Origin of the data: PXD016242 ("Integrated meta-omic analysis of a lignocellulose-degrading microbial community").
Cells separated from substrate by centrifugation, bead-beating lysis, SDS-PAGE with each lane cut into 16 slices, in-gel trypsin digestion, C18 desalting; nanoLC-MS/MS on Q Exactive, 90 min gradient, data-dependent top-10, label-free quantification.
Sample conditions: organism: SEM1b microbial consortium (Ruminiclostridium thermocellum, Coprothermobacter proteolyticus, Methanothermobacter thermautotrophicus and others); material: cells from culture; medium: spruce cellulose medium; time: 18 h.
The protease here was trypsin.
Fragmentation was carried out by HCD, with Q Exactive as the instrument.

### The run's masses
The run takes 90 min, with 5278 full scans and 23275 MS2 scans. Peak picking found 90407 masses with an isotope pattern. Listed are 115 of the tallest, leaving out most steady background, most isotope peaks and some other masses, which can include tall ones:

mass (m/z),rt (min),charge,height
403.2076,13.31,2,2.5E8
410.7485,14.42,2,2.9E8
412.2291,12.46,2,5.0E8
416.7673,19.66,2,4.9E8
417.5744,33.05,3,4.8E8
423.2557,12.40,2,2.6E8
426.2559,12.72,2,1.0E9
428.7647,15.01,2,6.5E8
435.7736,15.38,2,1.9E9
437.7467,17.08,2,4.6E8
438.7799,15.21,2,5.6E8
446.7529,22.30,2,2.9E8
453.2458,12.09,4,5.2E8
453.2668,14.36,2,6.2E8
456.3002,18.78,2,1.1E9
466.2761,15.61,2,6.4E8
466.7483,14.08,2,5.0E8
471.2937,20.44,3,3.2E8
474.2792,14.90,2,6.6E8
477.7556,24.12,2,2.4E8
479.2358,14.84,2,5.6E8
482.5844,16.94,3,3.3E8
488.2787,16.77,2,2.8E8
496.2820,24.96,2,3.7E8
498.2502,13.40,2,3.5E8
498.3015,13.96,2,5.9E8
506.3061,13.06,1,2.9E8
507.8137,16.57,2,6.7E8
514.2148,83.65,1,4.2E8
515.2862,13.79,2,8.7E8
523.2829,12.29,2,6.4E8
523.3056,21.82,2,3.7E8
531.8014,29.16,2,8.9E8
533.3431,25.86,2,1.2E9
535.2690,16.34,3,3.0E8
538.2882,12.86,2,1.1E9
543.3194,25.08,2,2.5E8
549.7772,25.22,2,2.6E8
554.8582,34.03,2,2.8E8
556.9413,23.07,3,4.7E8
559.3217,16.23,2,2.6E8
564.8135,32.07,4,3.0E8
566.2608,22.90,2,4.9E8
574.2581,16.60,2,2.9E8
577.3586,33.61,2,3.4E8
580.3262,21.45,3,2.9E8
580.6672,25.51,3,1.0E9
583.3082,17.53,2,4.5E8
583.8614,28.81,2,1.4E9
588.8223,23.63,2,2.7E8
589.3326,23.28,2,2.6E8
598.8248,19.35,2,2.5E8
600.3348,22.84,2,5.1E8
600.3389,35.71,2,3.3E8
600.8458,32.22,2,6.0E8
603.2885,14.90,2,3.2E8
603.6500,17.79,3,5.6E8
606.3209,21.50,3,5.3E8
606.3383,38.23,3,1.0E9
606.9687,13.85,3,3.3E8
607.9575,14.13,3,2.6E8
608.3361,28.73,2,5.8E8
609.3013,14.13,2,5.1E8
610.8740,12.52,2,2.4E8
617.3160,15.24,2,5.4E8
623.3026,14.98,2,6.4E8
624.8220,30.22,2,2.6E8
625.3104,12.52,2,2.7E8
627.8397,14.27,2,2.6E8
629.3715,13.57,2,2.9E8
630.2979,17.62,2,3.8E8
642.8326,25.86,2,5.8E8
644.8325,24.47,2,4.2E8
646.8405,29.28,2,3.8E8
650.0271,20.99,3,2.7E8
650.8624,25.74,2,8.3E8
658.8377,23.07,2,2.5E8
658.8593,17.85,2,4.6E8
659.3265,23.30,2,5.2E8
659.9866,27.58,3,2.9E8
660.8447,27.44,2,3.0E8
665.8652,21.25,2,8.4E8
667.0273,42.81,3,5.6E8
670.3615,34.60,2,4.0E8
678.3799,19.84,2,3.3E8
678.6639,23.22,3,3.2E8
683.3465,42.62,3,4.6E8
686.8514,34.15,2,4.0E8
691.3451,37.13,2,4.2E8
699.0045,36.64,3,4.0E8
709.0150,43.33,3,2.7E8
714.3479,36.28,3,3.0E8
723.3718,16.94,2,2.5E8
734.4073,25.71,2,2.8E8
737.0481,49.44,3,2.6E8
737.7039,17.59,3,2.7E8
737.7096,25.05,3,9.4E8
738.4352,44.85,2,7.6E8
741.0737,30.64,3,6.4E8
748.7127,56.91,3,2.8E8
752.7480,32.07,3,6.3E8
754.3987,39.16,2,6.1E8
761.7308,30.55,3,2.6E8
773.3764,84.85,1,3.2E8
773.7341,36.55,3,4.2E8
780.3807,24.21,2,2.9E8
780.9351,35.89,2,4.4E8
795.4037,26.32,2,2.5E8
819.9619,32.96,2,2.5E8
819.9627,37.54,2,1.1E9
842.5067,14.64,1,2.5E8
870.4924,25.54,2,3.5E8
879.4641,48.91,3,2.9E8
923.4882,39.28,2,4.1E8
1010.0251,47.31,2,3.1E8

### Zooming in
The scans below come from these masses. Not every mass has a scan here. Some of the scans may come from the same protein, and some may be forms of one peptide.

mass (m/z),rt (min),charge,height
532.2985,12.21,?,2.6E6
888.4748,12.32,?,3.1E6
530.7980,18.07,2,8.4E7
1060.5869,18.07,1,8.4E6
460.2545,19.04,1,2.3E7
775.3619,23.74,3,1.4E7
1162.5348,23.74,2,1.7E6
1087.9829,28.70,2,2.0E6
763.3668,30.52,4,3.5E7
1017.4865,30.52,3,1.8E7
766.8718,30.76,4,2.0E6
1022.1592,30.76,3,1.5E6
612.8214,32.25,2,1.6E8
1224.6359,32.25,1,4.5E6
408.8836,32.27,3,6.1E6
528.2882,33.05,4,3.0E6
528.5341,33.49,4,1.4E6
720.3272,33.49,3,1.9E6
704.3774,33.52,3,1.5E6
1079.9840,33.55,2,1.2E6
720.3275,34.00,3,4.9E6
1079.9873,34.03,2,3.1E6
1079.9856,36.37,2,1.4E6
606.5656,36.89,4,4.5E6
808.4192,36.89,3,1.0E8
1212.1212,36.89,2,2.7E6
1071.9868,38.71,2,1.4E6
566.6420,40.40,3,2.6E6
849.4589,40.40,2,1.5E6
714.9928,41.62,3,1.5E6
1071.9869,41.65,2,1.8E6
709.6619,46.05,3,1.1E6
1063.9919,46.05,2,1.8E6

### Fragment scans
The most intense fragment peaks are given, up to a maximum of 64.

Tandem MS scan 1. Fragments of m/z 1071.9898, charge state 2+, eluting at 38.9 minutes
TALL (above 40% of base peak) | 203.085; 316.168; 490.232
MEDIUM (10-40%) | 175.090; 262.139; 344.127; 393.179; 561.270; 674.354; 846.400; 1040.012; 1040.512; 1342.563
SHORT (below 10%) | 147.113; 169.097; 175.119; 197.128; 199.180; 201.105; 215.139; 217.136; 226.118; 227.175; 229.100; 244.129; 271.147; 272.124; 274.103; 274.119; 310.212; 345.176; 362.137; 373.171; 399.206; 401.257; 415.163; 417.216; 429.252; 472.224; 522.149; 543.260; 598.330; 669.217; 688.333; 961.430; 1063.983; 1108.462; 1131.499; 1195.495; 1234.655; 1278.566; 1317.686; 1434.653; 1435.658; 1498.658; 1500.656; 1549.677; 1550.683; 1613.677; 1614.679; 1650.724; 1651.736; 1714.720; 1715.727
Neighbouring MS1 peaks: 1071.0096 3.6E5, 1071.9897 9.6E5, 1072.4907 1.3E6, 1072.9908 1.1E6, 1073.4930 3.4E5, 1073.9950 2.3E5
Ions assigned: 147.113 y1 +K; 262.139 y2 +D; 393.179 y3 +M; 490.232 y4 +P; 561.270 y5 +A; 674.354 y6 +I; 846.400 y8 +GD; 961.430 y9 +D; 1108.462 y10 +M(ox); 1195.495 y11 +S; 1342.563 y12 +F; 1498.658 y14 +GV; 1613.677 y15 +D; 1714.720 y16 +T; 203.085 b2 +AM; 316.168 b3 +I; 429.252 b4 +I; 244.129 y2-H2O; 472.224 y4-H2O; 543.260 y5-H2O; 1131.499 y11-CH4SO; 1278.566 y12-CH4SO; 1434.653 y14-CH4SO; 1549.677 y15-CH4SO; 1650.724 y16-CH4SO; 175.090 a2; 401.257 a4; 169.097 internal AP; 197.128 internal IT-H2O; 199.180 internal II-CO; 201.105 internal PM-CO; 215.139 internal IT; 227.175 internal II; 229.100 internal PM; 272.124 internal DGV; 274.103 internal TDG; 344.127 internal PMD; 373.171 internal TDGV; 415.163 internal APMD; 1435.658 y14-CH4SO 13C; 1550.683 y15-CH4SO 13C; 1614.679 y15 13C; 1651.736 y16-CH4SO 13C; 1715.727 y16 13C
First choice: AMIITDGVFSM(ox)DGDIAPMDK (confidence 99%)

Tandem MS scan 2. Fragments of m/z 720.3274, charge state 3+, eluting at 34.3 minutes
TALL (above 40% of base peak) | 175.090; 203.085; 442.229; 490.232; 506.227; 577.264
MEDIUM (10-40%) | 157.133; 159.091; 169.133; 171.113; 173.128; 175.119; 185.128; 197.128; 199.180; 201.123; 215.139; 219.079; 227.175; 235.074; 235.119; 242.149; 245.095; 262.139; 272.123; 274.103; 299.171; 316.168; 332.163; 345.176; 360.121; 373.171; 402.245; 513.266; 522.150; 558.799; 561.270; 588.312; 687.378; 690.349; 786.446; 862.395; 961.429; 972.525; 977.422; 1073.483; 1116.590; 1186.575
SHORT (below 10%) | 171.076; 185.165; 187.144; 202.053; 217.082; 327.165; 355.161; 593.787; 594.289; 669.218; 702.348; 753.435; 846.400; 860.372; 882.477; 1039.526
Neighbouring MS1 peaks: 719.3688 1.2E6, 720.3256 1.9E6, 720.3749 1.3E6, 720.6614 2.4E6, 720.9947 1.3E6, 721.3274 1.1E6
Against scan 1, the neutral mass is about 16.00 Da heavier. The peaks in common include that scan's b2, b3 and y2. Shifted by that mass: scan 1's y4 to 506.227, y5 to 577.264, y6 to 690.349, y8 to 862.395, y9 to 977.422.
Ions assigned: 262.139 y2 +DK; 506.227 y4 +PM(ox); 577.264 y5 +A; 690.349 y6 +I; 862.395 y8 +GD; 977.422 y9 +D; 203.085 b2 +AM; 316.168 b3 +I; 702.348 b7; 345.176 y3-CH4SO; 442.229 y4-CH4SO; 513.266 y5-CH4SO; 175.090 a2; 272.123 internal DGV; 274.103 internal TDG; 360.121 internal PM(ox)D; 373.171 internal TDGV
First choice: AMIITDGVFSM(ox)DGDIAPM(ox)DK (confidence 90%)
Another precursor seems to contribute: RDESVESGVNLWVVADNIR (3+, m/z 720.04): 175.119 y1; 402.245 y3; 588.312 y5; 687.378 y6; 786.446 y7; 860.372 b8; 972.525 y8; 1073.483 b10; 1186.575 b11

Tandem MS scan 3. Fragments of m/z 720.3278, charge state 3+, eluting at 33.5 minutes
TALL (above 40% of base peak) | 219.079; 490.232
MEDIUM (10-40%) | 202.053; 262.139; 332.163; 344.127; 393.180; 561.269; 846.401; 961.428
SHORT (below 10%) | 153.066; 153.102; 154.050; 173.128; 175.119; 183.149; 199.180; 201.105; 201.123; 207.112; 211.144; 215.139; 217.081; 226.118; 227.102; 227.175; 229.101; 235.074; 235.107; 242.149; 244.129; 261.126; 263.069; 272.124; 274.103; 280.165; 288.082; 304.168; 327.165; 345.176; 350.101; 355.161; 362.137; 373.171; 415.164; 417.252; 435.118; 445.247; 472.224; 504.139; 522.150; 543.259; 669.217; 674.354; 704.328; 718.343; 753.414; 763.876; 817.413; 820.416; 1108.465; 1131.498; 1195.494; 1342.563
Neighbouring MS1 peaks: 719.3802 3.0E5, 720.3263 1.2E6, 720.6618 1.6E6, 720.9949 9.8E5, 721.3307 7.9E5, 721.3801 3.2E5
Relative to scan 1, the neutral mass is about 16.00 Da heavier. Recurring here: that scan's y4, y5, y6, y8, y9, y10, y11 and y12. Moved by the same mass: scan 1's b2 to 219.079, b3 to 332.163, b4 to 445.247.
Ions assigned: 262.139 y2 +DK; 393.180 y3 +M; 490.232 y4 +P; 561.269 y5 +A; 674.354 y6 +I; 846.401 y8 +GD; 961.428 y9 +D; 1108.465 y10 +M(ox); 1195.494 y11 +S; 1342.563 y12 +F; 219.079 b2 +AM(ox); 332.163 b3 +I; 445.247 b4 +I; 718.343 b7 +TDG; 817.413 b8 +V; 244.129 y2-H2O; 472.224 y4-H2O; 543.259 y5-H2O; 1131.498 y11-CH4SO; 753.414 b8-CH4SO; 304.168 a3; 417.252 a4; 199.180 internal II-CO; 201.105 internal PM-CO; 207.112 internal FS-CO; 215.139 internal IT; 217.081 internal TD; 227.175 internal II; 229.101 internal PM; 235.074 internal SM(ox); 235.107 internal FS; 261.126 internal M(ox)I; 263.069 internal M(ox)D; 272.124 internal DGV; 274.103 internal TDG; 288.082 internal DGD; 344.127 internal PMD; 350.101 internal SM(ox)D; 373.171 internal TDGV; 415.164 internal APMD; 435.118 internal M(ox)DGD
First choice: AM(ox)IITDGVFSM(ox)DGDIAPMDK (confidence 99%)

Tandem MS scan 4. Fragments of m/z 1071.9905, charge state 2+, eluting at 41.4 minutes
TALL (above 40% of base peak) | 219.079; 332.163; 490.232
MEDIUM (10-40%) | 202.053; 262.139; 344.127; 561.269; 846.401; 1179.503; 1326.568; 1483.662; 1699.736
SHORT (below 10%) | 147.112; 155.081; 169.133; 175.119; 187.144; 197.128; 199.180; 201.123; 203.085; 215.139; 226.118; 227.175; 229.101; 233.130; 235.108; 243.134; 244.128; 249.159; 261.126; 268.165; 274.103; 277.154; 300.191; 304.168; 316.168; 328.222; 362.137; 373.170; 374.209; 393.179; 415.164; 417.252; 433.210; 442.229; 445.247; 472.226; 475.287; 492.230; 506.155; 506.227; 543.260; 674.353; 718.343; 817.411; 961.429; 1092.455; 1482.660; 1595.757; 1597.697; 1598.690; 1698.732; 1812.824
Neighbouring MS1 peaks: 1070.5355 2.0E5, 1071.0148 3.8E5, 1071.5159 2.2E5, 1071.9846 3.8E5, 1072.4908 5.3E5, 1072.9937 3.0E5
The same precursor as scan 1, but 2 min later. A modification may sit on another residue here, which would move the fragments between the two sites. Recurring here: that scan's y1, y2, y3, y4, y5, y6, y8 and y9.
Ions assigned: 147.112 y1 +K; 262.139 y2 +D; 393.179 y3 +M; 490.232 y4 +P; 561.269 y5 +A; 674.353 y6 +I; 846.401 y8 +GD; 961.429 y9 +D; 1179.503 y11 +SM; 1326.568 y12 +F; 1482.660 y14 +GV; 1597.697 y15 +D; 1698.732 y16 +T; 219.079 b2 +AM(ox); 332.163 b3 +I; 445.247 b4 +I; 718.343 b7 +TDG; 817.411 b8 +V; 244.128 y2-H2O; 472.226 y4-H2O; 543.260 y5-H2O; 155.081 b2-CH4SO; 268.165 b3-CH4SO; 304.168 a3; 417.252 a4; 187.144 internal IT-CO; 197.128 internal IT-H2O; 199.180 internal II-CO; 215.139 internal IT; 227.175 internal II; 229.101 internal PM; 233.130 internal M(ox)I-CO; 235.108 internal FS; 261.126 internal M(ox)I; 274.103 internal TDG; 328.222 internal IIT; 344.127 internal PMD; 373.170 internal TDGV; 374.209 internal M(ox)II; 415.164 internal APMD; 1483.662 y14 13C; 1598.690 y15 13C; 1699.736 y16 13C
First choice: AM(ox)IITDGVFSMDGDIAPMDK (confidence 99%)

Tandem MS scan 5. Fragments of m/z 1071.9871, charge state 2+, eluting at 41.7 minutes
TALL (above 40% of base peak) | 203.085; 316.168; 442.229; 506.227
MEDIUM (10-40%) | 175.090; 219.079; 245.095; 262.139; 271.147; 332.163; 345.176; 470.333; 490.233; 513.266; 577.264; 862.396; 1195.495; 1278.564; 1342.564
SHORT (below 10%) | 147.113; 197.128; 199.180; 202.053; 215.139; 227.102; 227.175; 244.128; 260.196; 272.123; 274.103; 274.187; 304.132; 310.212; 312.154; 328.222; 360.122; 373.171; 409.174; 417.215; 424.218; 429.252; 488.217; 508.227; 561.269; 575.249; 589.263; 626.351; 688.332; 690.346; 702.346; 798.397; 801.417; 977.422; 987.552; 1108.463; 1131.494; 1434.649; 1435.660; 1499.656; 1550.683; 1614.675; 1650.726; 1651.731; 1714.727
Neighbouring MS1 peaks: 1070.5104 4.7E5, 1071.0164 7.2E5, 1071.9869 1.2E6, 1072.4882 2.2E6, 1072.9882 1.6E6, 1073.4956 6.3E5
The same precursor as scan 1, but 3 min later. A modification may sit on another residue here, which would move the fragments between the two sites. The peaks in common include scan 1's b3, b4, y1, y2, y10, y11, y12 and y16.
Ions assigned: 147.113 y1 +K; 262.139 y2 +D; 409.174 y3 +M(ox); 506.227 y4 +P; 577.264 y5 +A; 690.346 y6 +I; 862.396 y8 +GD; 977.422 y9 +D; 1108.463 y10 +M; 1195.495 y11 +S; 1342.564 y12 +F; 1714.727 y16; 203.085 b2 +AM; 316.168 b3 +I; 429.252 b4 +I; 702.346 b7 +TDG; 801.417 b8 +V; 244.128 y2-H2O; 345.176 y3-CH4SO; 442.229 y4-CH4SO; 488.217 y4-H2O; 513.266 y5-CH4SO; 626.351 y6-CH4SO; 798.397 y8-CH4SO; 1131.494 y11-CH4SO; 1278.564 y12-CH4SO; 1434.649 y14-CH4SO; 1650.726 y16-CH4SO; 175.090 a2; 197.128 internal IT-H2O; 199.180 internal II-CO; 215.139 internal IT; 219.079 internal SM; 227.175 internal II; 245.095 internal PM(ox); 272.123 internal DGV; 274.103 internal TDG; 310.212 internal IIT-H2O; 328.222 internal IIT; 360.122 internal PM(ox)D; 373.171 internal TDGV; 1435.660 y14-CH4SO 13C; 1651.731 y16-CH4SO 13C
First choice: AMIITDGVFSMDGDIAPM(ox)DK (confidence 99%)

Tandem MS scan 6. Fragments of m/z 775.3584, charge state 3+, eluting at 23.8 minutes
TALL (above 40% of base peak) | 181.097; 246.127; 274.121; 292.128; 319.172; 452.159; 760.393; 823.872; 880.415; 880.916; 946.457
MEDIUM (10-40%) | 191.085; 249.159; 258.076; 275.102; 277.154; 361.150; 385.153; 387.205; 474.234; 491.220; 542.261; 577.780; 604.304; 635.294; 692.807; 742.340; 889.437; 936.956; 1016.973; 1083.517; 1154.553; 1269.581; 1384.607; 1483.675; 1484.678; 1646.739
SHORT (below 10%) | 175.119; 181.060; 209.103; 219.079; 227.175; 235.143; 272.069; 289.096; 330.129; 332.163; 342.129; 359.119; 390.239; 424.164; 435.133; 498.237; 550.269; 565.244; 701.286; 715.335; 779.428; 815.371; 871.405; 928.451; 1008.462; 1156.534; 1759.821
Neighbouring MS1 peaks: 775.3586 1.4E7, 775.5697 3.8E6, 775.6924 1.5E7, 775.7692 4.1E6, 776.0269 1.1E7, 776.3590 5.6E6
Ions assigned: 175.119 y1 +R; 319.172 y3 +SG; 491.220 y5 +GD; 604.304 y6 +L; 760.393 y8 +GV; 889.437 y9 +E; 946.457 y10 +G; 1083.517 y11 +H; 542.261 y11^2; 1154.553 y12 +A; 577.780 y12^2; 1269.581 y13 +D; 635.294 y13^2; 1384.607 y14 +D; 692.807 y14^2; 1483.675 y15 +V; 742.340 y15^2; 1646.739 y16 +Y; 823.872 y16^2; 1759.821 y17 +L; 880.415 y17^2; 936.956 y18^2 +I; 1016.973 y19^2 +C(cam); 292.128 b2 +YQ; 452.159 b3 +C(cam); 565.244 b4 +I; 928.451 y10-H2O; 871.405 y17-H2O^2; 1008.462 y19-NH3^2; 274.121 b2-H2O; 275.102 b2-NH3; 435.133 b3-NH3; 424.164 a3; 209.103 internal AH; 227.175 internal IL; 249.159 internal LY-CO; 277.154 internal LY; 289.096 internal QC(cam); 330.129 internal VDD; 387.205 internal C(cam)IL; 390.239 internal ILY; 550.269 internal C(cam)ILY; 880.916 y17^2 13C; 1484.678 y15 13C
First choice: YQC(cam)ILYVDDAHGEGVLGDSGR (confidence 99%)

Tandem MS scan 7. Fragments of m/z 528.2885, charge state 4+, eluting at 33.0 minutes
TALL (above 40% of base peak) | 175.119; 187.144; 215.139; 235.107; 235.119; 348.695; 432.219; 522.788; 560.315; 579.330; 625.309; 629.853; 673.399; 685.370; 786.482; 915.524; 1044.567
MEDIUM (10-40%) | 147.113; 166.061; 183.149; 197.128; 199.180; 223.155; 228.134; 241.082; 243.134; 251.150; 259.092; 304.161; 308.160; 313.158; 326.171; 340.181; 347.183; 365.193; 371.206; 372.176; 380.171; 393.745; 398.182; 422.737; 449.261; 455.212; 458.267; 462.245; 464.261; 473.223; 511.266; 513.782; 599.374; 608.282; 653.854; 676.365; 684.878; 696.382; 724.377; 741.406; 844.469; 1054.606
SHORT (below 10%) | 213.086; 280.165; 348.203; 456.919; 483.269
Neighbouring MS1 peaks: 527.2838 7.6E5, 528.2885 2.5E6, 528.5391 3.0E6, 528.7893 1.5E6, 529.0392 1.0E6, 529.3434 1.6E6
Ions assigned: 175.119 y1 +R; 304.161 y2 +E; 432.219 y3 +Q; 560.315 y4 +K; 673.399 y5 +L; 786.482 y6 +L; 393.745 y6^2; 915.524 y7 +E; 458.267 y7^2; 1044.567 y8 +E; 522.788 y8^2; 579.330 y9^2 +L; 629.853 y10^2 +T; 398.182 b3 +YPH; 511.266 b4 +L; 625.309 b5 +N; 313.158 b5^2; 724.377 b6 +V; 449.261 y7-H2O^2; 513.782 y8-H2O^2; 684.878 y11-H2O^2; 685.370 y11-NH3^2; 380.171 b3-H2O; 608.282 b5-NH3; 483.269 a4; 696.382 a6; 187.144 internal TL-CO; 197.128 internal TL-H2O; 215.139 internal TL; 223.155 internal HL-CO; 228.134 internal LN; 235.119 internal PH; 241.082 internal EE-H2O; 243.134 internal LE; 251.150 internal HL; 259.092 internal EE; 348.203 internal PHL; 365.193 internal HLN; 372.176 internal LEE; 462.245 internal PHLN; 464.261 internal HLNV; 473.223 internal TLEE
First choice: YPHLNVQTLEELLKQER (confidence 99%)

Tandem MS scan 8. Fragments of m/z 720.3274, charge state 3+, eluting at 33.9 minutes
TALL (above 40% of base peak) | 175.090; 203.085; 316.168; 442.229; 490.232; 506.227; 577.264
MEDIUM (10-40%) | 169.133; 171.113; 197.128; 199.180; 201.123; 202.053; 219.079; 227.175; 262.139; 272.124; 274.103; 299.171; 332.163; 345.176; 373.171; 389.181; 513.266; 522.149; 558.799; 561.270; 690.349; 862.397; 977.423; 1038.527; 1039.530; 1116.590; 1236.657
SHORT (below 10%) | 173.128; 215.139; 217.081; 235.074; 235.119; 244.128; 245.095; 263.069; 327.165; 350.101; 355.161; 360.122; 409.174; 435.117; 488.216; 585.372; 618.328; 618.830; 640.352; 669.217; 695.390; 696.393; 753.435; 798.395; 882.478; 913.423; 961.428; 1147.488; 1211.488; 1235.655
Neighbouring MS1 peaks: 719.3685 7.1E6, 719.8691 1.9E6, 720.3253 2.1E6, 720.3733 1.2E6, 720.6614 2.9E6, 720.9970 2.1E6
Same precursor as scan 2 and at about the same time. The peaks in common include that scan's b2, b3, y2, y4, y5, y6, y8 and y9.
Ions assigned: 262.139 y2 +DK; 409.174 y3 +M(ox); 506.227 y4 +P; 577.264 y5 +A; 690.349 y6 +I; 862.397 y8 +GD; 977.423 y9 +D; 1211.488 y11 +SM(ox); 203.085 b2 +AM; 316.168 b3 +I; 244.128 y2-H2O; 345.176 y3-CH4SO; 442.229 y4-CH4SO; 488.216 y4-H2O; 513.266 y5-CH4SO; 798.395 y8-CH4SO; 913.423 y9-CH4SO; 1147.488 y11-CH4SO; 175.090 a2; 272.124 internal DGV; 274.103 internal TDG; 350.101 internal SM(ox)D; 360.122 internal PM(ox)D; 373.171 internal TDGV; 435.117 internal M(ox)DGD
First choice: AMIITDGVFSM(ox)DGDIAPM(ox)DK (confidence 95%)

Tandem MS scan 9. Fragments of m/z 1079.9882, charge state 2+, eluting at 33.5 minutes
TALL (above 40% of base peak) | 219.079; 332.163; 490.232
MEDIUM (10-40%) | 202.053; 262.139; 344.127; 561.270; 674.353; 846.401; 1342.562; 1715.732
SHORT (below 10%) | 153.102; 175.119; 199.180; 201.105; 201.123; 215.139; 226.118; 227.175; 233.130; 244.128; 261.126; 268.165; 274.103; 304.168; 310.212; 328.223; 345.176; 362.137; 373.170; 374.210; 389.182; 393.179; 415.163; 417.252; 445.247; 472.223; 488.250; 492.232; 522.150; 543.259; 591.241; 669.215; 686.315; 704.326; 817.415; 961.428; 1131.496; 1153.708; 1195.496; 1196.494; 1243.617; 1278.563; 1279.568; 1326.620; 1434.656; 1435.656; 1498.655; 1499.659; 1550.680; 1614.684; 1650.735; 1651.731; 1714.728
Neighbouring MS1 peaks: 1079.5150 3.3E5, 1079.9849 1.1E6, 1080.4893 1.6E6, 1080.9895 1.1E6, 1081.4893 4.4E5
The same neutral mass as scan 3, in a different charge state and at about the same time. The peaks in common include that scan's y3, y4, y5, y6, y8, y9, y11 and y12.
Ions assigned: 262.139 y2 +DK; 393.179 y3 +M; 490.232 y4 +P; 561.270 y5 +A; 674.353 y6 +I; 846.401 y8 +GD; 961.428 y9 +D; 1195.496 y11 +SM(ox); 1342.562 y12 +F; 1498.655 y14 +GV; 1714.728 y16 +TD; 219.079 b2 +AM(ox); 332.163 b3 +I; 445.247 b4 +I; 817.415 b8; 244.128 y2-H2O; 472.223 y4-H2O; 543.259 y5-H2O; 1131.496 y11-CH4SO; 1278.563 y12-CH4SO; 1434.656 y14-CH4SO; 1650.735 y16-CH4SO; 268.165 b3-CH4SO; 1651.731 b16-H2O; 304.168 a3; 417.252 a4; 199.180 internal II-CO; 215.139 internal IT; 227.175 internal II; 233.130 internal M(ox)I-CO; 261.126 internal M(ox)I; 274.103 internal TDG; 310.212 internal IIT-H2O; 328.223 internal IIT; 344.127 internal PMD; 373.170 internal TDGV; 374.210 internal M(ox)II; 415.163 internal APMD; 1196.494 y11 13C; 1279.568 y12-CH4SO 13C; 1435.656 y14-CH4SO 13C; 1499.659 y14 13C; 1715.732 y16 13C
First choice: AM(ox)IITDGVFSM(ox)DGDIAPMDK (confidence 99%)

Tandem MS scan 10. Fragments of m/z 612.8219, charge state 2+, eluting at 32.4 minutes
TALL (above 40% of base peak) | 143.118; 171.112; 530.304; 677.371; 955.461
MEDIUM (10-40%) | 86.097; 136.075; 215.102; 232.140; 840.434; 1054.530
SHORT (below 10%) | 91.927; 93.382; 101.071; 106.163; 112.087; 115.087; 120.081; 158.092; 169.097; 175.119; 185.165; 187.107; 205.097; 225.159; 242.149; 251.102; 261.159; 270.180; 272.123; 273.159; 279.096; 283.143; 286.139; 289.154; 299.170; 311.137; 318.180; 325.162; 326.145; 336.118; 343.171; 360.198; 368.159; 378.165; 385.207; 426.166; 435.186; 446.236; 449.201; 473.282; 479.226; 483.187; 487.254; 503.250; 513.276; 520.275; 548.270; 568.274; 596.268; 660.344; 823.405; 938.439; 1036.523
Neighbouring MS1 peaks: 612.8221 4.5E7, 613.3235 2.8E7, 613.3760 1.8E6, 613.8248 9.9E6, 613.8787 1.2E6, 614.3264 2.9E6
Ions assigned: 175.119 y1 +R; 232.140 y2 +G; 360.198 y3 +Q; 473.282 y4 +L; 530.304 y5 +G; 677.371 y6 +F; 840.434 y7 +Y; 955.461 y8 +D; 1054.530 y9 +V; 171.112 b2 +GI; 270.180 b3 +V; 385.207 b4 +D; 548.270 b5 +Y; 158.092 y1-NH3; 343.171 y3-NH3; 513.276 y5-NH3; 660.344 y6-NH3; 823.405 y7-NH3; 938.439 y8-NH3; 1036.523 y9-H2O; 143.118 a2; 520.275 a5; 187.107 internal VD-CO; 205.097 internal FG; 215.102 internal VD; 242.149 internal LQ; 251.102 internal DY-CO; 279.096 internal DY; 283.143 internal YF-CO; 299.170 internal GLQ; 311.137 internal YF; 318.180 internal FGL; 368.159 internal YFG; 378.165 internal VDY; 426.166 internal DYF; 446.236 internal FGLQ; 483.187 internal DYFG; 86.097 immonium L/I; 101.071 immonium Q; 112.087 immonium R-NH3; 120.081 immonium F; 136.075 immonium Y
First choice: GIVDYFGLQGR (confidence 99%)

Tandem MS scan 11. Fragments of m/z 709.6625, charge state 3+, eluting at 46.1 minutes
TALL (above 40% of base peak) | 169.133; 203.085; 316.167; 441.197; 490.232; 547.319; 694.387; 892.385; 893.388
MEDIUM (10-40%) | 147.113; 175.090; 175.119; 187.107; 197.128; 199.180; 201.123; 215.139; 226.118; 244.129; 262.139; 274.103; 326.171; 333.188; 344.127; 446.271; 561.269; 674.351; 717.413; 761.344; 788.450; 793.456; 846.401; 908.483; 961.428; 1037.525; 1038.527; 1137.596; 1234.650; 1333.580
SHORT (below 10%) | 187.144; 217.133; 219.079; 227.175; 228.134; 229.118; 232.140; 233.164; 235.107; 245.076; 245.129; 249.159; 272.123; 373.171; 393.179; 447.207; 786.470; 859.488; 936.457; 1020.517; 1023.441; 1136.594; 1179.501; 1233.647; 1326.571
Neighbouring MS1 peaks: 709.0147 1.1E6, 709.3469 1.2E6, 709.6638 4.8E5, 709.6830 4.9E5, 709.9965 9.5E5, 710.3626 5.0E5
Relative to scan 5, this peptide measures about 15.99 Da lighter. The peaks in common include that scan's b2, b3, y1 and y2. Moved by the same mass: that scan's y3 to 393.179, y4 to 490.232, y5 to 561.269, y6 to 674.351, y8 to 846.401.
Ions assigned: 147.113 y1 +K; 262.139 y2 +D; 393.179 y3 +M; 490.232 y4 +P; 561.269 y5 +A; 674.351 y6 +I; 846.401 y8 +GD; 961.428 y9 +D; 1179.501 y11 +SM; 1326.571 y12 +F; 203.085 b2 +AM; 316.167 b3 +I; 244.129 y2-H2O; 175.090 a2; 272.123 internal DGV; 274.103 internal TDG; 344.127 internal PMD; 373.171 internal TDGV
First choice: AMIITDGVFSMDGDIAPMDK (confidence 99%)

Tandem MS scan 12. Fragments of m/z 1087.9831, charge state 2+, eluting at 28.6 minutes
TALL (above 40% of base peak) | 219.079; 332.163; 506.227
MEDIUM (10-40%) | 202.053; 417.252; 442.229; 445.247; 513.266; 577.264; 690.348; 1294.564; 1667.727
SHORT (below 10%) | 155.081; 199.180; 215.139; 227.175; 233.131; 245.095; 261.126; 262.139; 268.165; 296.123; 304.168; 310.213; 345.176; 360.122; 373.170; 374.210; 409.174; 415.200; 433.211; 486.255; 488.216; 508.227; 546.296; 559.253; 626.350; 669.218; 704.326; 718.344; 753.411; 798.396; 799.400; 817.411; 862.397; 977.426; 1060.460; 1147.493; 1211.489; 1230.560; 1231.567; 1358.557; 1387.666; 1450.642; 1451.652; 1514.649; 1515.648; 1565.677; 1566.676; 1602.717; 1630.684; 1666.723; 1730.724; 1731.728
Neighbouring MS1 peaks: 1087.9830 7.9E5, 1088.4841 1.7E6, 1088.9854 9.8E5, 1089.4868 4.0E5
Ions assigned: 262.139 y2 +DK; 1211.489 y11; 1358.557 y12 +F; 1514.649 y14 +GV; 1730.724 y16 +TD; 219.079 b2 +AM(ox); 332.163 b3 +I; 445.247 b4 +I; 546.296 b5 +T; 718.344 b7 +DG; 817.411 b8 +V; 155.081 b2-CH4SO; 268.165 b3-CH4SO; 753.411 b8-CH4SO; 799.400 b8-H2O; 1667.727 b16-H2O; 304.168 a3; 417.252 a4; 690.348 a7; 373.170 internal TDGV; 374.210 internal M(ox)II; 1515.648 y14 13C; 1731.728 y16 13C
First choice: AM(ox)IITDGVFSM(diox)DGDIAPMDK (confidence 35%); or something else (confidence 65%)

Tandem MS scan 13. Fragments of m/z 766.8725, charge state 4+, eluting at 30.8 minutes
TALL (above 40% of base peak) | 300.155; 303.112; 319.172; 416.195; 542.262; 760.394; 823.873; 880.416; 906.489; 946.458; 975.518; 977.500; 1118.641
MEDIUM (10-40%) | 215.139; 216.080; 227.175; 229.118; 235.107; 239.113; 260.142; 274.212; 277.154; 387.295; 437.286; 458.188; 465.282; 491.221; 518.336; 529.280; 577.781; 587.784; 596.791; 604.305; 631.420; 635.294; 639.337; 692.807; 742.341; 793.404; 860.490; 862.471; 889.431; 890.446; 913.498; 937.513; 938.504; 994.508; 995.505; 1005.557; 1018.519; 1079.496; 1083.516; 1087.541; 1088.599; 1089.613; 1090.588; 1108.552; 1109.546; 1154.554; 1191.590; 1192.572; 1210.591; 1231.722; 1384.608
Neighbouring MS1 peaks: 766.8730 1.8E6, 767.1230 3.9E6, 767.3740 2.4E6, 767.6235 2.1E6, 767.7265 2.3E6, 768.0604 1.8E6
Against scan 6, the neutral mass is about 740.41 Da heavier. Shared peaks include that scan's y12, y12^2, y13^2, y14, y14^2, y15^2, y16^2 and y17^2. Moved by the same mass: scan 6's b3 to 1192.572 (b10 here).
Ions assigned: 319.172 y3 +SGR; 491.221 y5 +GD; 604.305 y6 +L; 760.394 y8 +GV; 889.431 y9 +E; 946.458 y10 +G; 1083.516 y11 +H; 542.262 y11^2; 1154.554 y12 +A; 577.781 y12^2; 635.294 y13^2 +D; 1384.608 y14 +D; 692.807 y14^2; 742.341 y15^2 +V; 823.873 y16^2 +Y; 880.416 y17^2 +L; 300.155 b3 +LAD; 1018.519 b9; 1192.572 b10 +C(pam); 596.791 b10^2; 1079.496 y20-NH3^2; 587.784 b10-H2O^2; 227.175 internal IL; 229.118 internal DL; 277.154 internal LY; 303.112 internal QC(pam); 416.195 internal QC(pam)I; 529.280 internal QC(pam)IL
First choice: LADLADKYQC(pam)ILYVDDAHGEGVLGDSGR (confidence 90%)

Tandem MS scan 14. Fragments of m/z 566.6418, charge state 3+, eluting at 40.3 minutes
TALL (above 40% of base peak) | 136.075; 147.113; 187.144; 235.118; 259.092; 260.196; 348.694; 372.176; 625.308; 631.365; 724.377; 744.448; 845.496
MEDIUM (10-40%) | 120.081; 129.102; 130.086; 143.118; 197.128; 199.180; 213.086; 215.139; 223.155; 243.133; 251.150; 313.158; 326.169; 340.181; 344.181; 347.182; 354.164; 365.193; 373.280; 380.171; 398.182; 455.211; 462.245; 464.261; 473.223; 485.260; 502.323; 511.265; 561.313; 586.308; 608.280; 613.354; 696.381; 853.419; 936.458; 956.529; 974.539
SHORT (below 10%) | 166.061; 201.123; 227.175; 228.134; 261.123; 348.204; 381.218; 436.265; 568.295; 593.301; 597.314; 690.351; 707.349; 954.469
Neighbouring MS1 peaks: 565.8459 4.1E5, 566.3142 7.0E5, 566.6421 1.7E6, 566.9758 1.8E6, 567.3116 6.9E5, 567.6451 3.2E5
Relative to scan 7, the neutral mass is about 412.22 Da lighter. Shared peaks include scan 7's b3, b4, b5, b5^2 and b6.
Ions assigned: 147.113 y1 +K; 260.196 y2 +L; 373.280 y3 +L; 187.144 y3^2; 502.323 y4 +E; 631.365 y5 +E; 744.448 y6 +L; 845.496 y7 +T; 974.539 y8 +Q(deam); 261.123 b2 +YP; 398.182 b3 +H; 511.265 b4 +L; 625.308 b5 +N; 313.158 b5^2; 724.377 b6 +V; 853.419 b7 +Q(deam); 954.469 b8 +T; 129.102 y1-H2O; 130.086 y1-NH3; 613.354 y5-H2O; 956.529 y8-H2O; 380.171 b3-H2O; 608.280 b5-NH3; 707.349 b6-NH3; 936.458 b8-H2O; 597.314 a5; 696.381 a6; 197.128 internal TL-H2O; 199.180 internal LL-CO; 215.139 internal TL; 223.155 internal HL-CO; 227.175 internal LL; 228.134 internal LN; 235.118 internal PH; 243.133 internal LE; 251.150 internal HL; 259.092 internal EE; 326.169 internal Q(deam)TL-H2O; 344.181 internal Q(deam)TL; 348.204 internal PHL; 354.164 internal LEE-H2O; 365.193 internal HLN; 372.176 internal LEE; 462.245 internal PHLN; 464.261 internal HLNV; 473.223 internal Q(deam)TLE; 485.260 internal LEEL; 561.313 internal PHLNV; 690.351 internal PHLNVQ(deam); 136.075 immonium Y
First choice: YPHLNVQ(deam)TLEELLK (confidence 99%)

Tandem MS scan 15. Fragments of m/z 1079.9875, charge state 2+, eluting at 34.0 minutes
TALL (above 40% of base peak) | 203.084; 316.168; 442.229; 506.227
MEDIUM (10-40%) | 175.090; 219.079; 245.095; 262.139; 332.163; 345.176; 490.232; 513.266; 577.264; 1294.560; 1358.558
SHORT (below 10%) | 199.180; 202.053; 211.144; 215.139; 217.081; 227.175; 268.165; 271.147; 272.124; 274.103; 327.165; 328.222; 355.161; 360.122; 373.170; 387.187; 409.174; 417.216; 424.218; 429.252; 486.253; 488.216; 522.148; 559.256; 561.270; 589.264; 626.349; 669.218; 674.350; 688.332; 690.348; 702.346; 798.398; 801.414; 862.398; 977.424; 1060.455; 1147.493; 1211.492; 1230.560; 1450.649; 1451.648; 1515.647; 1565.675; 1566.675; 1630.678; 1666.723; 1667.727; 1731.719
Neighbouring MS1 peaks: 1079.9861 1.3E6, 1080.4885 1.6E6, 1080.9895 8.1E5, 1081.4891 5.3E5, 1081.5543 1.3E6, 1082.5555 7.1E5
The same neutral mass as scan 2, at another charge and at about the same time. The peaks in common include that scan's b3, b7, y2, y4, y5, y6, y8 and y9.
Ions assigned: 262.139 y2 +DK; 409.174 y3 +M(ox); 506.227 y4 +P; 577.264 y5 +A; 690.348 y6 +I; 862.398 y8 +GD; 977.424 y9 +D; 1211.492 y11 +SM(ox); 1358.558 y12 +F; 203.084 b2 +AM; 316.168 b3 +I; 429.252 b4 +I; 702.346 b7 +TDG; 801.414 b8 +V; 345.176 y3-CH4SO; 442.229 y4-CH4SO; 488.216 y4-H2O; 513.266 y5-CH4SO; 559.256 y5-H2O; 626.349 y6-CH4SO; 798.398 y8-CH4SO; 1060.455 y10-CH4SO; 1147.493 y11-CH4SO; 1294.560 y12-CH4SO; 1450.649 y14-CH4SO; 1565.675 y15-CH4SO; 1666.723 y16-CH4SO; 175.090 a2; 674.350 a7; 199.180 internal II-CO; 215.139 internal IT; 217.081 internal TD; 227.175 internal II; 245.095 internal PM(ox); 272.124 internal DGV; 274.103 internal TDG; 328.222 internal IIT; 360.122 internal PM(ox)D; 373.170 internal TDGV; 387.187 internal ITDG; 1451.648 y14-CH4SO 13C; 1566.675 y15-CH4SO 13C; 1667.727 y16-CH4SO 13C
First choice: AMIITDGVFSM(ox)DGDIAPM(ox)DK (confidence 99%)

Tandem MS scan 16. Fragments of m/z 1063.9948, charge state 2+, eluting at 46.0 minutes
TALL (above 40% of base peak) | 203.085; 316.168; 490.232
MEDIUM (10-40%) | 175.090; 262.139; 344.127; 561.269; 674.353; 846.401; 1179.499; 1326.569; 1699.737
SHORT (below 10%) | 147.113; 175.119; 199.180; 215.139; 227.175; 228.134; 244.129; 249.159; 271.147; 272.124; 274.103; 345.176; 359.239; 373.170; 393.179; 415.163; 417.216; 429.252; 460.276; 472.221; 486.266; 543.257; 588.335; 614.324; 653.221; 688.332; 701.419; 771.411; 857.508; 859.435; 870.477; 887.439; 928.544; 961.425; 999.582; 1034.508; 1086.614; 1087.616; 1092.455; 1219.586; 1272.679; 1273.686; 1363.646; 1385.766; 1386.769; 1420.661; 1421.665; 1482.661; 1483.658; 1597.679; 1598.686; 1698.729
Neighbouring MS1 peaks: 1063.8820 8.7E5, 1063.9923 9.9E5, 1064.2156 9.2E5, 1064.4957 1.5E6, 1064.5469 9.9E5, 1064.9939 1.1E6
The same neutral mass as scan 11, at another charge and at about the same time. The peaks in common include that scan's y3, y4, y5, y6, y8, y9, y11 and y12.
Ions assigned: 147.113 y1 +K; 262.139 y2 +D; 393.179 y3 +M; 490.232 y4 +P; 561.269 y5 +A; 674.353 y6 +I; 846.401 y8 +GD; 961.425 y9 +D; 1179.499 y11 +SM; 1326.569 y12 +F; 1482.661 y14 +GV; 1597.679 y15 +D; 1698.729 y16 +T; 203.085 b2 +AM; 316.168 b3 +I; 429.252 b4 +I; 244.129 y2-H2O; 472.221 y4-H2O; 543.257 y5-H2O; 175.090 a2; 199.180 internal II-CO; 215.139 internal IT; 227.175 internal II; 272.124 internal DGV; 274.103 internal TDG; 344.127 internal PMD; 373.170 internal TDGV; 415.163 internal APMD; 1483.658 y14 13C; 1598.686 y15 13C; 1699.737 y16 13C
First choice: AMIITDGVFSMDGDIAPMDK (confidence 99%)

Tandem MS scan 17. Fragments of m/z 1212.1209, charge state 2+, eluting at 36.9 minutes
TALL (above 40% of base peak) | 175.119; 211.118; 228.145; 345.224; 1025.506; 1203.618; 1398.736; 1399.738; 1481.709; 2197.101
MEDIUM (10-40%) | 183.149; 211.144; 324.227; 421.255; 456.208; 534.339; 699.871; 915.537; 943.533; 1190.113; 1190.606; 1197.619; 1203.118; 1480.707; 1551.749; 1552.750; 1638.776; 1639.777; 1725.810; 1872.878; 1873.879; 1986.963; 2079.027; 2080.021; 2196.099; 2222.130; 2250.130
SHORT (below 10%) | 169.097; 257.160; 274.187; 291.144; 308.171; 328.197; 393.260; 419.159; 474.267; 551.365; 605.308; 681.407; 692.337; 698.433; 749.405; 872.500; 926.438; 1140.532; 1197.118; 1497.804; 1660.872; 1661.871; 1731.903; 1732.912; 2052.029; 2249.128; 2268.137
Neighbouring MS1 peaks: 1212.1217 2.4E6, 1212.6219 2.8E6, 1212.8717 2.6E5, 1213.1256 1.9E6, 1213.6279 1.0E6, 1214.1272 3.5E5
Ions assigned: 175.119 y1 +R; 274.187 y2 +V; 345.224 y3 +A; 474.267 y4 +E; 605.308 y5 +M; 692.337 y6 +S; 926.438 y8 +YA; 1025.506 y9 +V; 1140.532 y10 +D; 1480.707 y14; 1551.749 y15 +A; 1638.776 y16 +S; 1725.810 y17 +S; 1872.878 y18 +F; 2196.099 y21 +PLL; 228.145 b2 +AR; 551.365 b5 +PLL; 698.433 b6 +F; 872.500 b8 +SS; 943.533 b9 +A; 1398.736 b14; 699.871 b14^2; 1497.804 b15 +V; 749.405 b15^2; 1660.872 b16 +Y; 1731.903 b17 +A; 2079.027 b20 +SME; 2249.128 b22 +AV; 257.160 y2-NH3; 328.197 y3-NH3; 211.118 b2-NH3; 308.171 b3-NH3; 421.255 b4-NH3; 534.339 b5-NH3; 681.407 b6-NH3; 915.537 a9; 1203.118 precursor-H2O^2; 1203.618 precursor-NH3^2; 169.097 internal AP; 183.149 internal PL-CO; 211.144 internal PL; 324.227 internal PLL; 419.159 internal ASME; 456.208 internal PTAAD; 1399.738 b14 13C; 1481.709 y14 13C; 1552.750 y15 13C; 1639.777 y16 13C; 1661.871 b16 13C; 1732.912 b17 13C; 1873.879 y18 13C; 2080.021 b20 13C; 2197.101 y21 13C; 2250.130 b22 13C
First choice: ARPLLFSSAPTAADVYASMEAVR (confidence 99%)

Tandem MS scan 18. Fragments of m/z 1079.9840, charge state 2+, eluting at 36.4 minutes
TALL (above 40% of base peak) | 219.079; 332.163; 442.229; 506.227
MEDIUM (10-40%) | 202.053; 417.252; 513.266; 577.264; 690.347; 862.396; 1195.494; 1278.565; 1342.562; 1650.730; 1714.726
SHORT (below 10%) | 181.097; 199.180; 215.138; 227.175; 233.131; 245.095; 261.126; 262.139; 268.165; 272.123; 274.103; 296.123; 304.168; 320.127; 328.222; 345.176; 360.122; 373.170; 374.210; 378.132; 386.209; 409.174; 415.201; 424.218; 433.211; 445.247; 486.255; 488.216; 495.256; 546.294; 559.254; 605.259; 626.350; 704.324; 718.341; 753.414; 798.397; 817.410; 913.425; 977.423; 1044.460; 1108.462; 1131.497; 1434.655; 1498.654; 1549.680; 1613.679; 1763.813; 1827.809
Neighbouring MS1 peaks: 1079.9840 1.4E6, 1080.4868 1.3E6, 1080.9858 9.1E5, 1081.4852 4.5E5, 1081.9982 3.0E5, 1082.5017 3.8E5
Same neutral mass as scan 2, at another charge, but 2 min later. A modification may sit on another residue here, which would move the fragments between the two sites. Shared peaks include that scan's y2, y4, y5, y6, y8 and y9.
Ions assigned: 262.139 y2 +DK; 409.174 y3 +M(ox); 506.227 y4 +P; 577.264 y5 +A; 690.347 y6 +I; 862.396 y8 +GD; 977.423 y9 +D; 1108.462 y10 +M; 1195.494 y11 +S; 1342.562 y12 +F; 1498.654 y14 +GV; 1613.679 y15 +D; 1714.726 y16 +T; 1827.809 y17 +I; 1044.460 y19^2 +M(ox)I; 219.079 b2 +AM(ox); 332.163 b3 +I; 445.247 b4 +I; 546.294 b5 +T; 718.341 b7 +DG; 817.410 b8 +V; 345.176 y3-CH4SO; 442.229 y4-CH4SO; 488.216 y4-H2O; 513.266 y5-CH4SO; 559.254 y5-H2O; 626.350 y6-CH4SO; 798.397 y8-CH4SO; 913.425 y9-CH4SO; 1131.497 y11-CH4SO; 1278.565 y12-CH4SO; 1434.655 y14-CH4SO; 1549.680 y15-CH4SO; 1650.730 y16-CH4SO; 1763.813 y17-CH4SO; 268.165 b3-CH4SO; 753.414 b8-CH4SO; 304.168 a3; 417.252 a4; 199.180 internal II-CO; 215.138 internal IT; 227.175 internal II; 233.131 internal M(ox)I-CO; 245.095 internal PM(ox); 261.126 internal M(ox)I; 272.123 internal DGV; 274.103 internal TDG; 328.222 internal IIT; 360.122 internal PM(ox)D; 373.170 internal TDGV; 374.210 internal M(ox)II
First choice: AM(ox)IITDGVFSMDGDIAPM(ox)DK (confidence 99%)

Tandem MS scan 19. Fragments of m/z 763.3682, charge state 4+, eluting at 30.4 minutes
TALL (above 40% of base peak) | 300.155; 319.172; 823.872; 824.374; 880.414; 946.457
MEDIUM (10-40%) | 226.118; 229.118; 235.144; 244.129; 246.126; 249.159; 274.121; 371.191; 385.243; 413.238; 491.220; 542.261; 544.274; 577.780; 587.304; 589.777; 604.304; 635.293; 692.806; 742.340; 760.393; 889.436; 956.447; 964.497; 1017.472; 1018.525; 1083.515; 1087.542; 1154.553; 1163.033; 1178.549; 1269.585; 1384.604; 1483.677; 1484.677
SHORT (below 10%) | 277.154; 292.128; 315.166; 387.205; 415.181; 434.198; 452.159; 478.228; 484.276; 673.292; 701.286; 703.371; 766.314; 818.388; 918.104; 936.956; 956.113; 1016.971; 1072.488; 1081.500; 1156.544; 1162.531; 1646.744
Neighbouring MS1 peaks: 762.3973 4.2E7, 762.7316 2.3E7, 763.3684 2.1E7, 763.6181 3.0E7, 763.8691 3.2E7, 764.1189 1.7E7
Relative to scan 13, this peptide measures about 14.02 Da lighter. The peaks in common include scan 13's y12, y12^2, y13^2, y14, y14^2, y15^2, y16^2 and y17^2. Moved by the same mass, divided by the ion's charge: scan 13's b10 to 1178.549, b10^2 to 589.777.
Ions assigned: 319.172 y3 +SGR; 434.198 y4 +D; 491.220 y5 +G; 604.304 y6 +L; 703.371 y7 +V; 760.393 y8 +G; 889.436 y9 +E; 946.457 y10 +G; 1083.515 y11 +H; 542.261 y11^2; 1154.553 y12 +A; 577.780 y12^2; 1269.585 y13 +D; 635.293 y13^2; 1384.604 y14 +D; 692.806 y14^2; 1483.677 y15 +V; 742.340 y15^2; 1646.744 y16 +Y; 823.872 y16^2; 880.414 y17^2 +L; 936.956 y18^2 +I; 1016.971 y19^2 +C(cam); 1162.531 y21^2 +YQ; 956.113 y26^3; 300.155 b3 +LAD; 413.238 b4 +L; 484.276 b5 +A; 1018.525 b9; 1178.549 b10 +C(cam); 589.777 b10^2; 1072.488 y20-NH3^2; 385.243 a4; 229.118 internal DL; 244.129 internal DK; 246.126 internal C(cam)I-CO; 249.159 internal LY-CO; 274.121 internal C(cam)I; 277.154 internal LY; 292.128 internal YQ; 315.166 internal ADK; 371.191 internal ADLA; 387.205 internal C(cam)IL; 415.181 internal DLAD; 452.159 internal YQC(cam); 478.228 internal ADKY; 824.374 y16^2 13C; 956.447 y26^3 13C; 1017.472 y19^2 13C; 1163.033 y21^2 13C; 1484.677 y15 13C
First choice: LADLADKYQC(cam)ILYVDDAHGEGVLGDSGR (confidence 99%)

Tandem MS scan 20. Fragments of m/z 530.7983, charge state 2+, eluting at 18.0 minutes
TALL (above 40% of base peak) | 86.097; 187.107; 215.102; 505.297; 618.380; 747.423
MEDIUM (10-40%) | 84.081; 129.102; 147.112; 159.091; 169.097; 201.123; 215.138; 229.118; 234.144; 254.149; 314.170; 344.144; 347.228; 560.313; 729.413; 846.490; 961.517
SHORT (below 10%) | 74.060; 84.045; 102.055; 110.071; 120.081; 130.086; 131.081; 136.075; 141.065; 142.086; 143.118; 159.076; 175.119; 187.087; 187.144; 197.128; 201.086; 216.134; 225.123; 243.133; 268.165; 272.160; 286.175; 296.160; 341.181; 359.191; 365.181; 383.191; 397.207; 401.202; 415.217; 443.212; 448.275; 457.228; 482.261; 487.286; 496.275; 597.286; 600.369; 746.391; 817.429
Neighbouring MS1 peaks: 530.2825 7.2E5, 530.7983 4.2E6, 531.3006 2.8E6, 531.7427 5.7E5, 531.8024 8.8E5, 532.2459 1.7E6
Ions assigned: 147.112 y1 +K; 234.144 y2 +S; 347.228 y3 +L; 448.275 y4 +T; 505.297 y5 +G; 618.380 y6 +I; 747.423 y7 +E; 846.490 y8 +V; 961.517 y9 +D; 215.102 b2 +VD; 314.170 b3 +V; 443.212 b4 +E; 129.102 y1-H2O; 130.086 y1-NH3; 216.134 y2-H2O; 487.286 y5-H2O; 600.369 y6-H2O; 729.413 y7-H2O; 296.160 b3-H2O; 187.107 a2; 286.175 a3; 415.217 a4; 131.081 internal GT-CO; 141.065 internal GT-H2O; 159.076 internal GT; 187.144 internal TL-CO; 197.128 internal TL-H2O; 201.123 internal LS; 215.138 internal TL; 225.123 internal EI-H2O; 229.118 internal VE; 243.133 internal EI; 254.149 internal IGT-H2O; 272.160 internal IGT; 344.144 internal DVE; 359.191 internal GTLS; 401.202 internal EIGT; 457.228 internal DVEI; 74.060 immonium T; 84.045 immonium E-H2O; 84.081 immonium K-NH3; 86.097 immonium L/I; 102.055 immonium E
First choice: VDVEIGTLSK (confidence 99%)

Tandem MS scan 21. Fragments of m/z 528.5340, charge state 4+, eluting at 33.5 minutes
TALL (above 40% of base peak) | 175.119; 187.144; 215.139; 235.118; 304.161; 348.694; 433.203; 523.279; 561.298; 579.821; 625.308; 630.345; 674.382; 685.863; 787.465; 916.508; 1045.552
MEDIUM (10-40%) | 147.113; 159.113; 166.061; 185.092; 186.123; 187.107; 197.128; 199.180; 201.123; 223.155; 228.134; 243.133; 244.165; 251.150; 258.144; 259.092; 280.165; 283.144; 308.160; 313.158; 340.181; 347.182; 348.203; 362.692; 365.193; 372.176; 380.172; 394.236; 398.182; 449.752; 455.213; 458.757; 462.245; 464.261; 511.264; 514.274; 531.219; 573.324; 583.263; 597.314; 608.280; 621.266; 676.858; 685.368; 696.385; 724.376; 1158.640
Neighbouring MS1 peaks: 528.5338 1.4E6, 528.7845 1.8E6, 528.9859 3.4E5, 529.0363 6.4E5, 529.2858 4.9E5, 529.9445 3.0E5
Compared with scan 7, this peptide measures about 0.98 Da heavier. The peaks in common include scan 7's b3, b4, b5, b5^2, b6, y1 and y2. Moved by the same mass, divided by the ion's charge: that scan's y3 to 433.203, y4 to 561.298, y5 to 674.382, y6 to 787.465, y6^2 to 394.236.
Ions assigned: 175.119 y1 +R; 304.161 y2 +E; 433.203 y3 +Q(deam); 561.298 y4 +K; 674.382 y5 +L; 787.465 y6 +L; 394.236 y6^2; 916.508 y7 +E; 458.757 y7^2; 1045.552 y8 +E; 523.279 y8^2; 1158.640 y9 +L; 579.821 y9^2; 630.345 y10^2 +T; 398.182 b3 +YPH; 511.264 b4 +L; 625.308 b5 +N; 313.158 b5^2; 724.376 b6 +V; 362.692 b6^2; 449.752 y7-H2O^2; 514.274 y8-H2O^2; 685.368 y11-H2O^2; 685.863 y11-NH3^2; 380.172 b3-H2O; 608.280 b5-NH3; 597.314 a5; 696.385 a6; 187.144 internal TL-CO; 197.128 internal TL-H2O; 215.139 internal TL; 223.155 internal HL-CO; 228.134 internal LN; 235.118 internal PH; 243.133 internal LE; 251.150 internal HL; 258.144 internal KQ(deam); 259.092 internal EE; 348.203 internal PHL; 365.193 internal HLN; 372.176 internal LEE; 462.245 internal PHLN; 464.261 internal HLNV
First choice: YPHLNVQTLEELLKQ(deam)ER (confidence 99%)

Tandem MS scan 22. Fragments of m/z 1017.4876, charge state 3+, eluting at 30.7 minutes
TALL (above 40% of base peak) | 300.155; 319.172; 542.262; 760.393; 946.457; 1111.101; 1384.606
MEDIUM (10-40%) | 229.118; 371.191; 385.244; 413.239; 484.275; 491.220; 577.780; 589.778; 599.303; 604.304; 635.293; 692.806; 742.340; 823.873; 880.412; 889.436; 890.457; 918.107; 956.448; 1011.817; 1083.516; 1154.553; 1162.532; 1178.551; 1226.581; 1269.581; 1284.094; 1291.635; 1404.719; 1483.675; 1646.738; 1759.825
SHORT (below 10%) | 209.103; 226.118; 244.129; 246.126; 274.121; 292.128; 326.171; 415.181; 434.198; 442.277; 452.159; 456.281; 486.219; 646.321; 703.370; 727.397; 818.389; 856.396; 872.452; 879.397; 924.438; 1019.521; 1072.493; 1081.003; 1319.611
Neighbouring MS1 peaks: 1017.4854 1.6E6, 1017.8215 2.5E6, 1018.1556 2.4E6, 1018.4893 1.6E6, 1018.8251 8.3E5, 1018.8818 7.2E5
Same neutral mass as scan 19, at another charge and at about the same time. Shared peaks include that scan's y14, y14^2, y15, y15^2, y16, y16^2, y17^2 and y21^2.
Ions assigned: 319.172 y3 +SGR; 434.198 y4 +D; 491.220 y5 +G; 604.304 y6 +L; 703.370 y7 +V; 760.393 y8 +G; 889.436 y9 +E; 946.457 y10 +G; 1083.516 y11 +H; 542.262 y11^2; 1154.553 y12 +A; 577.780 y12^2; 1269.581 y13 +D; 635.293 y13^2; 1384.606 y14 +D; 692.806 y14^2; 1483.675 y15 +V; 742.340 y15^2; 1646.738 y16 +Y; 823.873 y16^2; 1759.825 y17 +L; 880.412 y17^2; 1081.003 y20^2 +QC(cam)I; 1162.532 y21^2 +Y; 1226.581 y22^2 +K; 1284.094 y23^2 +D; 1319.611 y24^2 +A; 300.155 b3 +LAD; 413.239 b4 +L; 484.275 b5 +A; 599.303 b6 +D; 727.397 b7 +K; 890.457 b8 +Y; 1178.551 b10 +QC(cam); 589.778 b10^2; 1291.635 b11 +I; 646.321 b11^2; 1404.719 b12 +L; 872.452 b8-H2O; 385.244 a4; 456.281 a5; 1011.817 precursor-NH3^3; 209.103 internal AH; 229.118 internal DL; 244.129 internal DK; 246.126 internal C(cam)I-CO; 274.121 internal C(cam)I; 292.128 internal YQ; 371.191 internal ADLA; 415.181 internal DLAD; 452.159 internal YQC(cam)
First choice: LADLADKYQC(cam)ILYVDDAHGEGVLGDSGR (confidence 99%)

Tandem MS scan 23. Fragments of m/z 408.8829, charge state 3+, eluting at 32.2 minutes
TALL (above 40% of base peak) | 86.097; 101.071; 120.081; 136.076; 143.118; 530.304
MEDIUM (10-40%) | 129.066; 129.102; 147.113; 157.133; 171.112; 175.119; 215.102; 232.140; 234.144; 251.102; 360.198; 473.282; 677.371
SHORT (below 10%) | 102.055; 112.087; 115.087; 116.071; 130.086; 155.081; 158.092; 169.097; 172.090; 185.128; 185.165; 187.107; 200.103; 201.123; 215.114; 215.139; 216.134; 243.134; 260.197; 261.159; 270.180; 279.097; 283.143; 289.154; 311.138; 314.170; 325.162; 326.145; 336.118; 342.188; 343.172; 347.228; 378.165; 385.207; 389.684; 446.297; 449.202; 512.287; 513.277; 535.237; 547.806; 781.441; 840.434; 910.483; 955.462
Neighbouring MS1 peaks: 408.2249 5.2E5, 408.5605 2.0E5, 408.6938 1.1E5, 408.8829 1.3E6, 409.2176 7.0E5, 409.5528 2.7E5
The same neutral mass as scan 10, at another charge and at about the same time. Recurring here: that scan's y1, y2, y3, y4, y5, y6, y7 and y8.
Ions assigned: 175.119 y1 +R; 232.140 y2 +G; 360.198 y3 +Q; 473.282 y4 +L; 530.304 y5 +G; 677.371 y6 +F; 840.434 y7 +Y; 955.462 y8 +D; 171.112 b2 +GI; 270.180 b3 +V; 385.207 b4 +D; 158.092 y1-NH3; 215.114 y2-NH3; 342.188 y3-H2O; 343.172 y3-NH3; 172.090 y3-NH3^2; 513.277 y5-NH3; 143.118 a2; 187.107 internal VD-CO; 215.102 internal VD; 251.102 internal DY-CO; 279.097 internal DY; 283.143 internal YF-CO; 311.138 internal YF; 378.165 internal VDY; 86.097 immonium L/I; 101.071 immonium Q; 112.087 immonium R-NH3; 120.081 immonium F; 136.076 immonium Y
First choice: GIVDYFGLQGR (confidence 99%)

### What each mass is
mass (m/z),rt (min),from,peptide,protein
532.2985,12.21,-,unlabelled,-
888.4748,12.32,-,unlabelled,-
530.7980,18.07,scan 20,VDVEIGTLSK,COPRO5265_1289
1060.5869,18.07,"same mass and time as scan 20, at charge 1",VDVEIGTLSK,COPRO5265_1289
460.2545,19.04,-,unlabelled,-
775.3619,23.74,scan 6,YQC(cam)ILYVDDAHGEGVLGDSGR,COPRO5265_1289
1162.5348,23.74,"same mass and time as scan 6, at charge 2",YQC(cam)ILYVDDAHGEGVLGDSGR,COPRO5265_1289
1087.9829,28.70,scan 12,AM(ox)IITDGVFSM(diox)DGDIAPMDK (only a guess),"COPRO5265_1289, if the peptide is right"
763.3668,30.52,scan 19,LADLADKYQC(cam)ILYVDDAHGEGVLGDSGR,COPRO5265_1289
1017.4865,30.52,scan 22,LADLADKYQC(cam)ILYVDDAHGEGVLGDSGR,COPRO5265_1289
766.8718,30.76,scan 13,LADLADKYQC(pam)ILYVDDAHGEGVLGDSGR,COPRO5265_1289
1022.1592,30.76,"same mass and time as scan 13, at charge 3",LADLADKYQC(pam)ILYVDDAHGEGVLGDSGR,COPRO5265_1289
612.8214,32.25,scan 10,GIVDYFGLQGR,COPRO5265_1289
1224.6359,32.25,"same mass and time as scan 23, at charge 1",GIVDYFGLQGR,COPRO5265_1289
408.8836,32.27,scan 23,GIVDYFGLQGR,COPRO5265_1289
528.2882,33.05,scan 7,YPHLNVQTLEELLKQER,COPRO5265_1289
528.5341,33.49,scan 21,YPHLNVQTLEELLKQ(deam)ER,COPRO5265_1289
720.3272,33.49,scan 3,AM(ox)IITDGVFSM(ox)DGDIAPMDK,COPRO5265_1289
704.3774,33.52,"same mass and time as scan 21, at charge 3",YPHLNVQTLEELLKQ(deam)ER,COPRO5265_1289
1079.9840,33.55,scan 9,AM(ox)IITDGVFSM(ox)DGDIAPMDK,COPRO5265_1289
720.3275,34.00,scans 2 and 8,AMIITDGVFSM(ox)DGDIAPM(ox)DK,COPRO5265_1289
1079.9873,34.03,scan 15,AMIITDGVFSM(ox)DGDIAPM(ox)DK,COPRO5265_1289
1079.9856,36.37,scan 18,AM(ox)IITDGVFSMDGDIAPM(ox)DK,COPRO5265_1289
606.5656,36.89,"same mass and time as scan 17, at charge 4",ARPLLFSSAPTAADVYASMEAVR,COPRO5265_1289
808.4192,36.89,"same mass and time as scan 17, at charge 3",ARPLLFSSAPTAADVYASMEAVR,COPRO5265_1289
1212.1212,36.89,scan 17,ARPLLFSSAPTAADVYASMEAVR,COPRO5265_1289
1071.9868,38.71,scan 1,AMIITDGVFSM(ox)DGDIAPMDK,COPRO5265_1289
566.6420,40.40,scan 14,YPHLNVQ(deam)TLEELLK,COPRO5265_1289
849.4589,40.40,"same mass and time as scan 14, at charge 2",YPHLNVQ(deam)TLEELLK,COPRO5265_1289
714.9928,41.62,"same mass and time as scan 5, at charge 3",AMIITDGVFSMDGDIAPM(ox)DK,COPRO5265_1289
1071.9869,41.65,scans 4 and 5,AM(ox)IITDGVFSMDGDIAPMDK,COPRO5265_1289
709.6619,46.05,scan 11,AMIITDGVFSMDGDIAPMDK,COPRO5265_1289
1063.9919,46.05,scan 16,AMIITDGVFSMDGDIAPMDK,COPRO5265_1289

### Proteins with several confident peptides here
- Scans 1, 2, 3, 4, 5, 6, 7, 8, 9, 10, 11, 13, 14, 15, 16, 17, 18, 19, 20, 21, 22 and 23: 8 peptides of 8-amino-7-oxononanoate synthase (COPRO5265_1289, B5Y9Z4, Coprothermobacter proteolyticus). These scans cover residues 149-165, 171-239 and 262-284 of its 393 residues. Scan 12 may belong here too.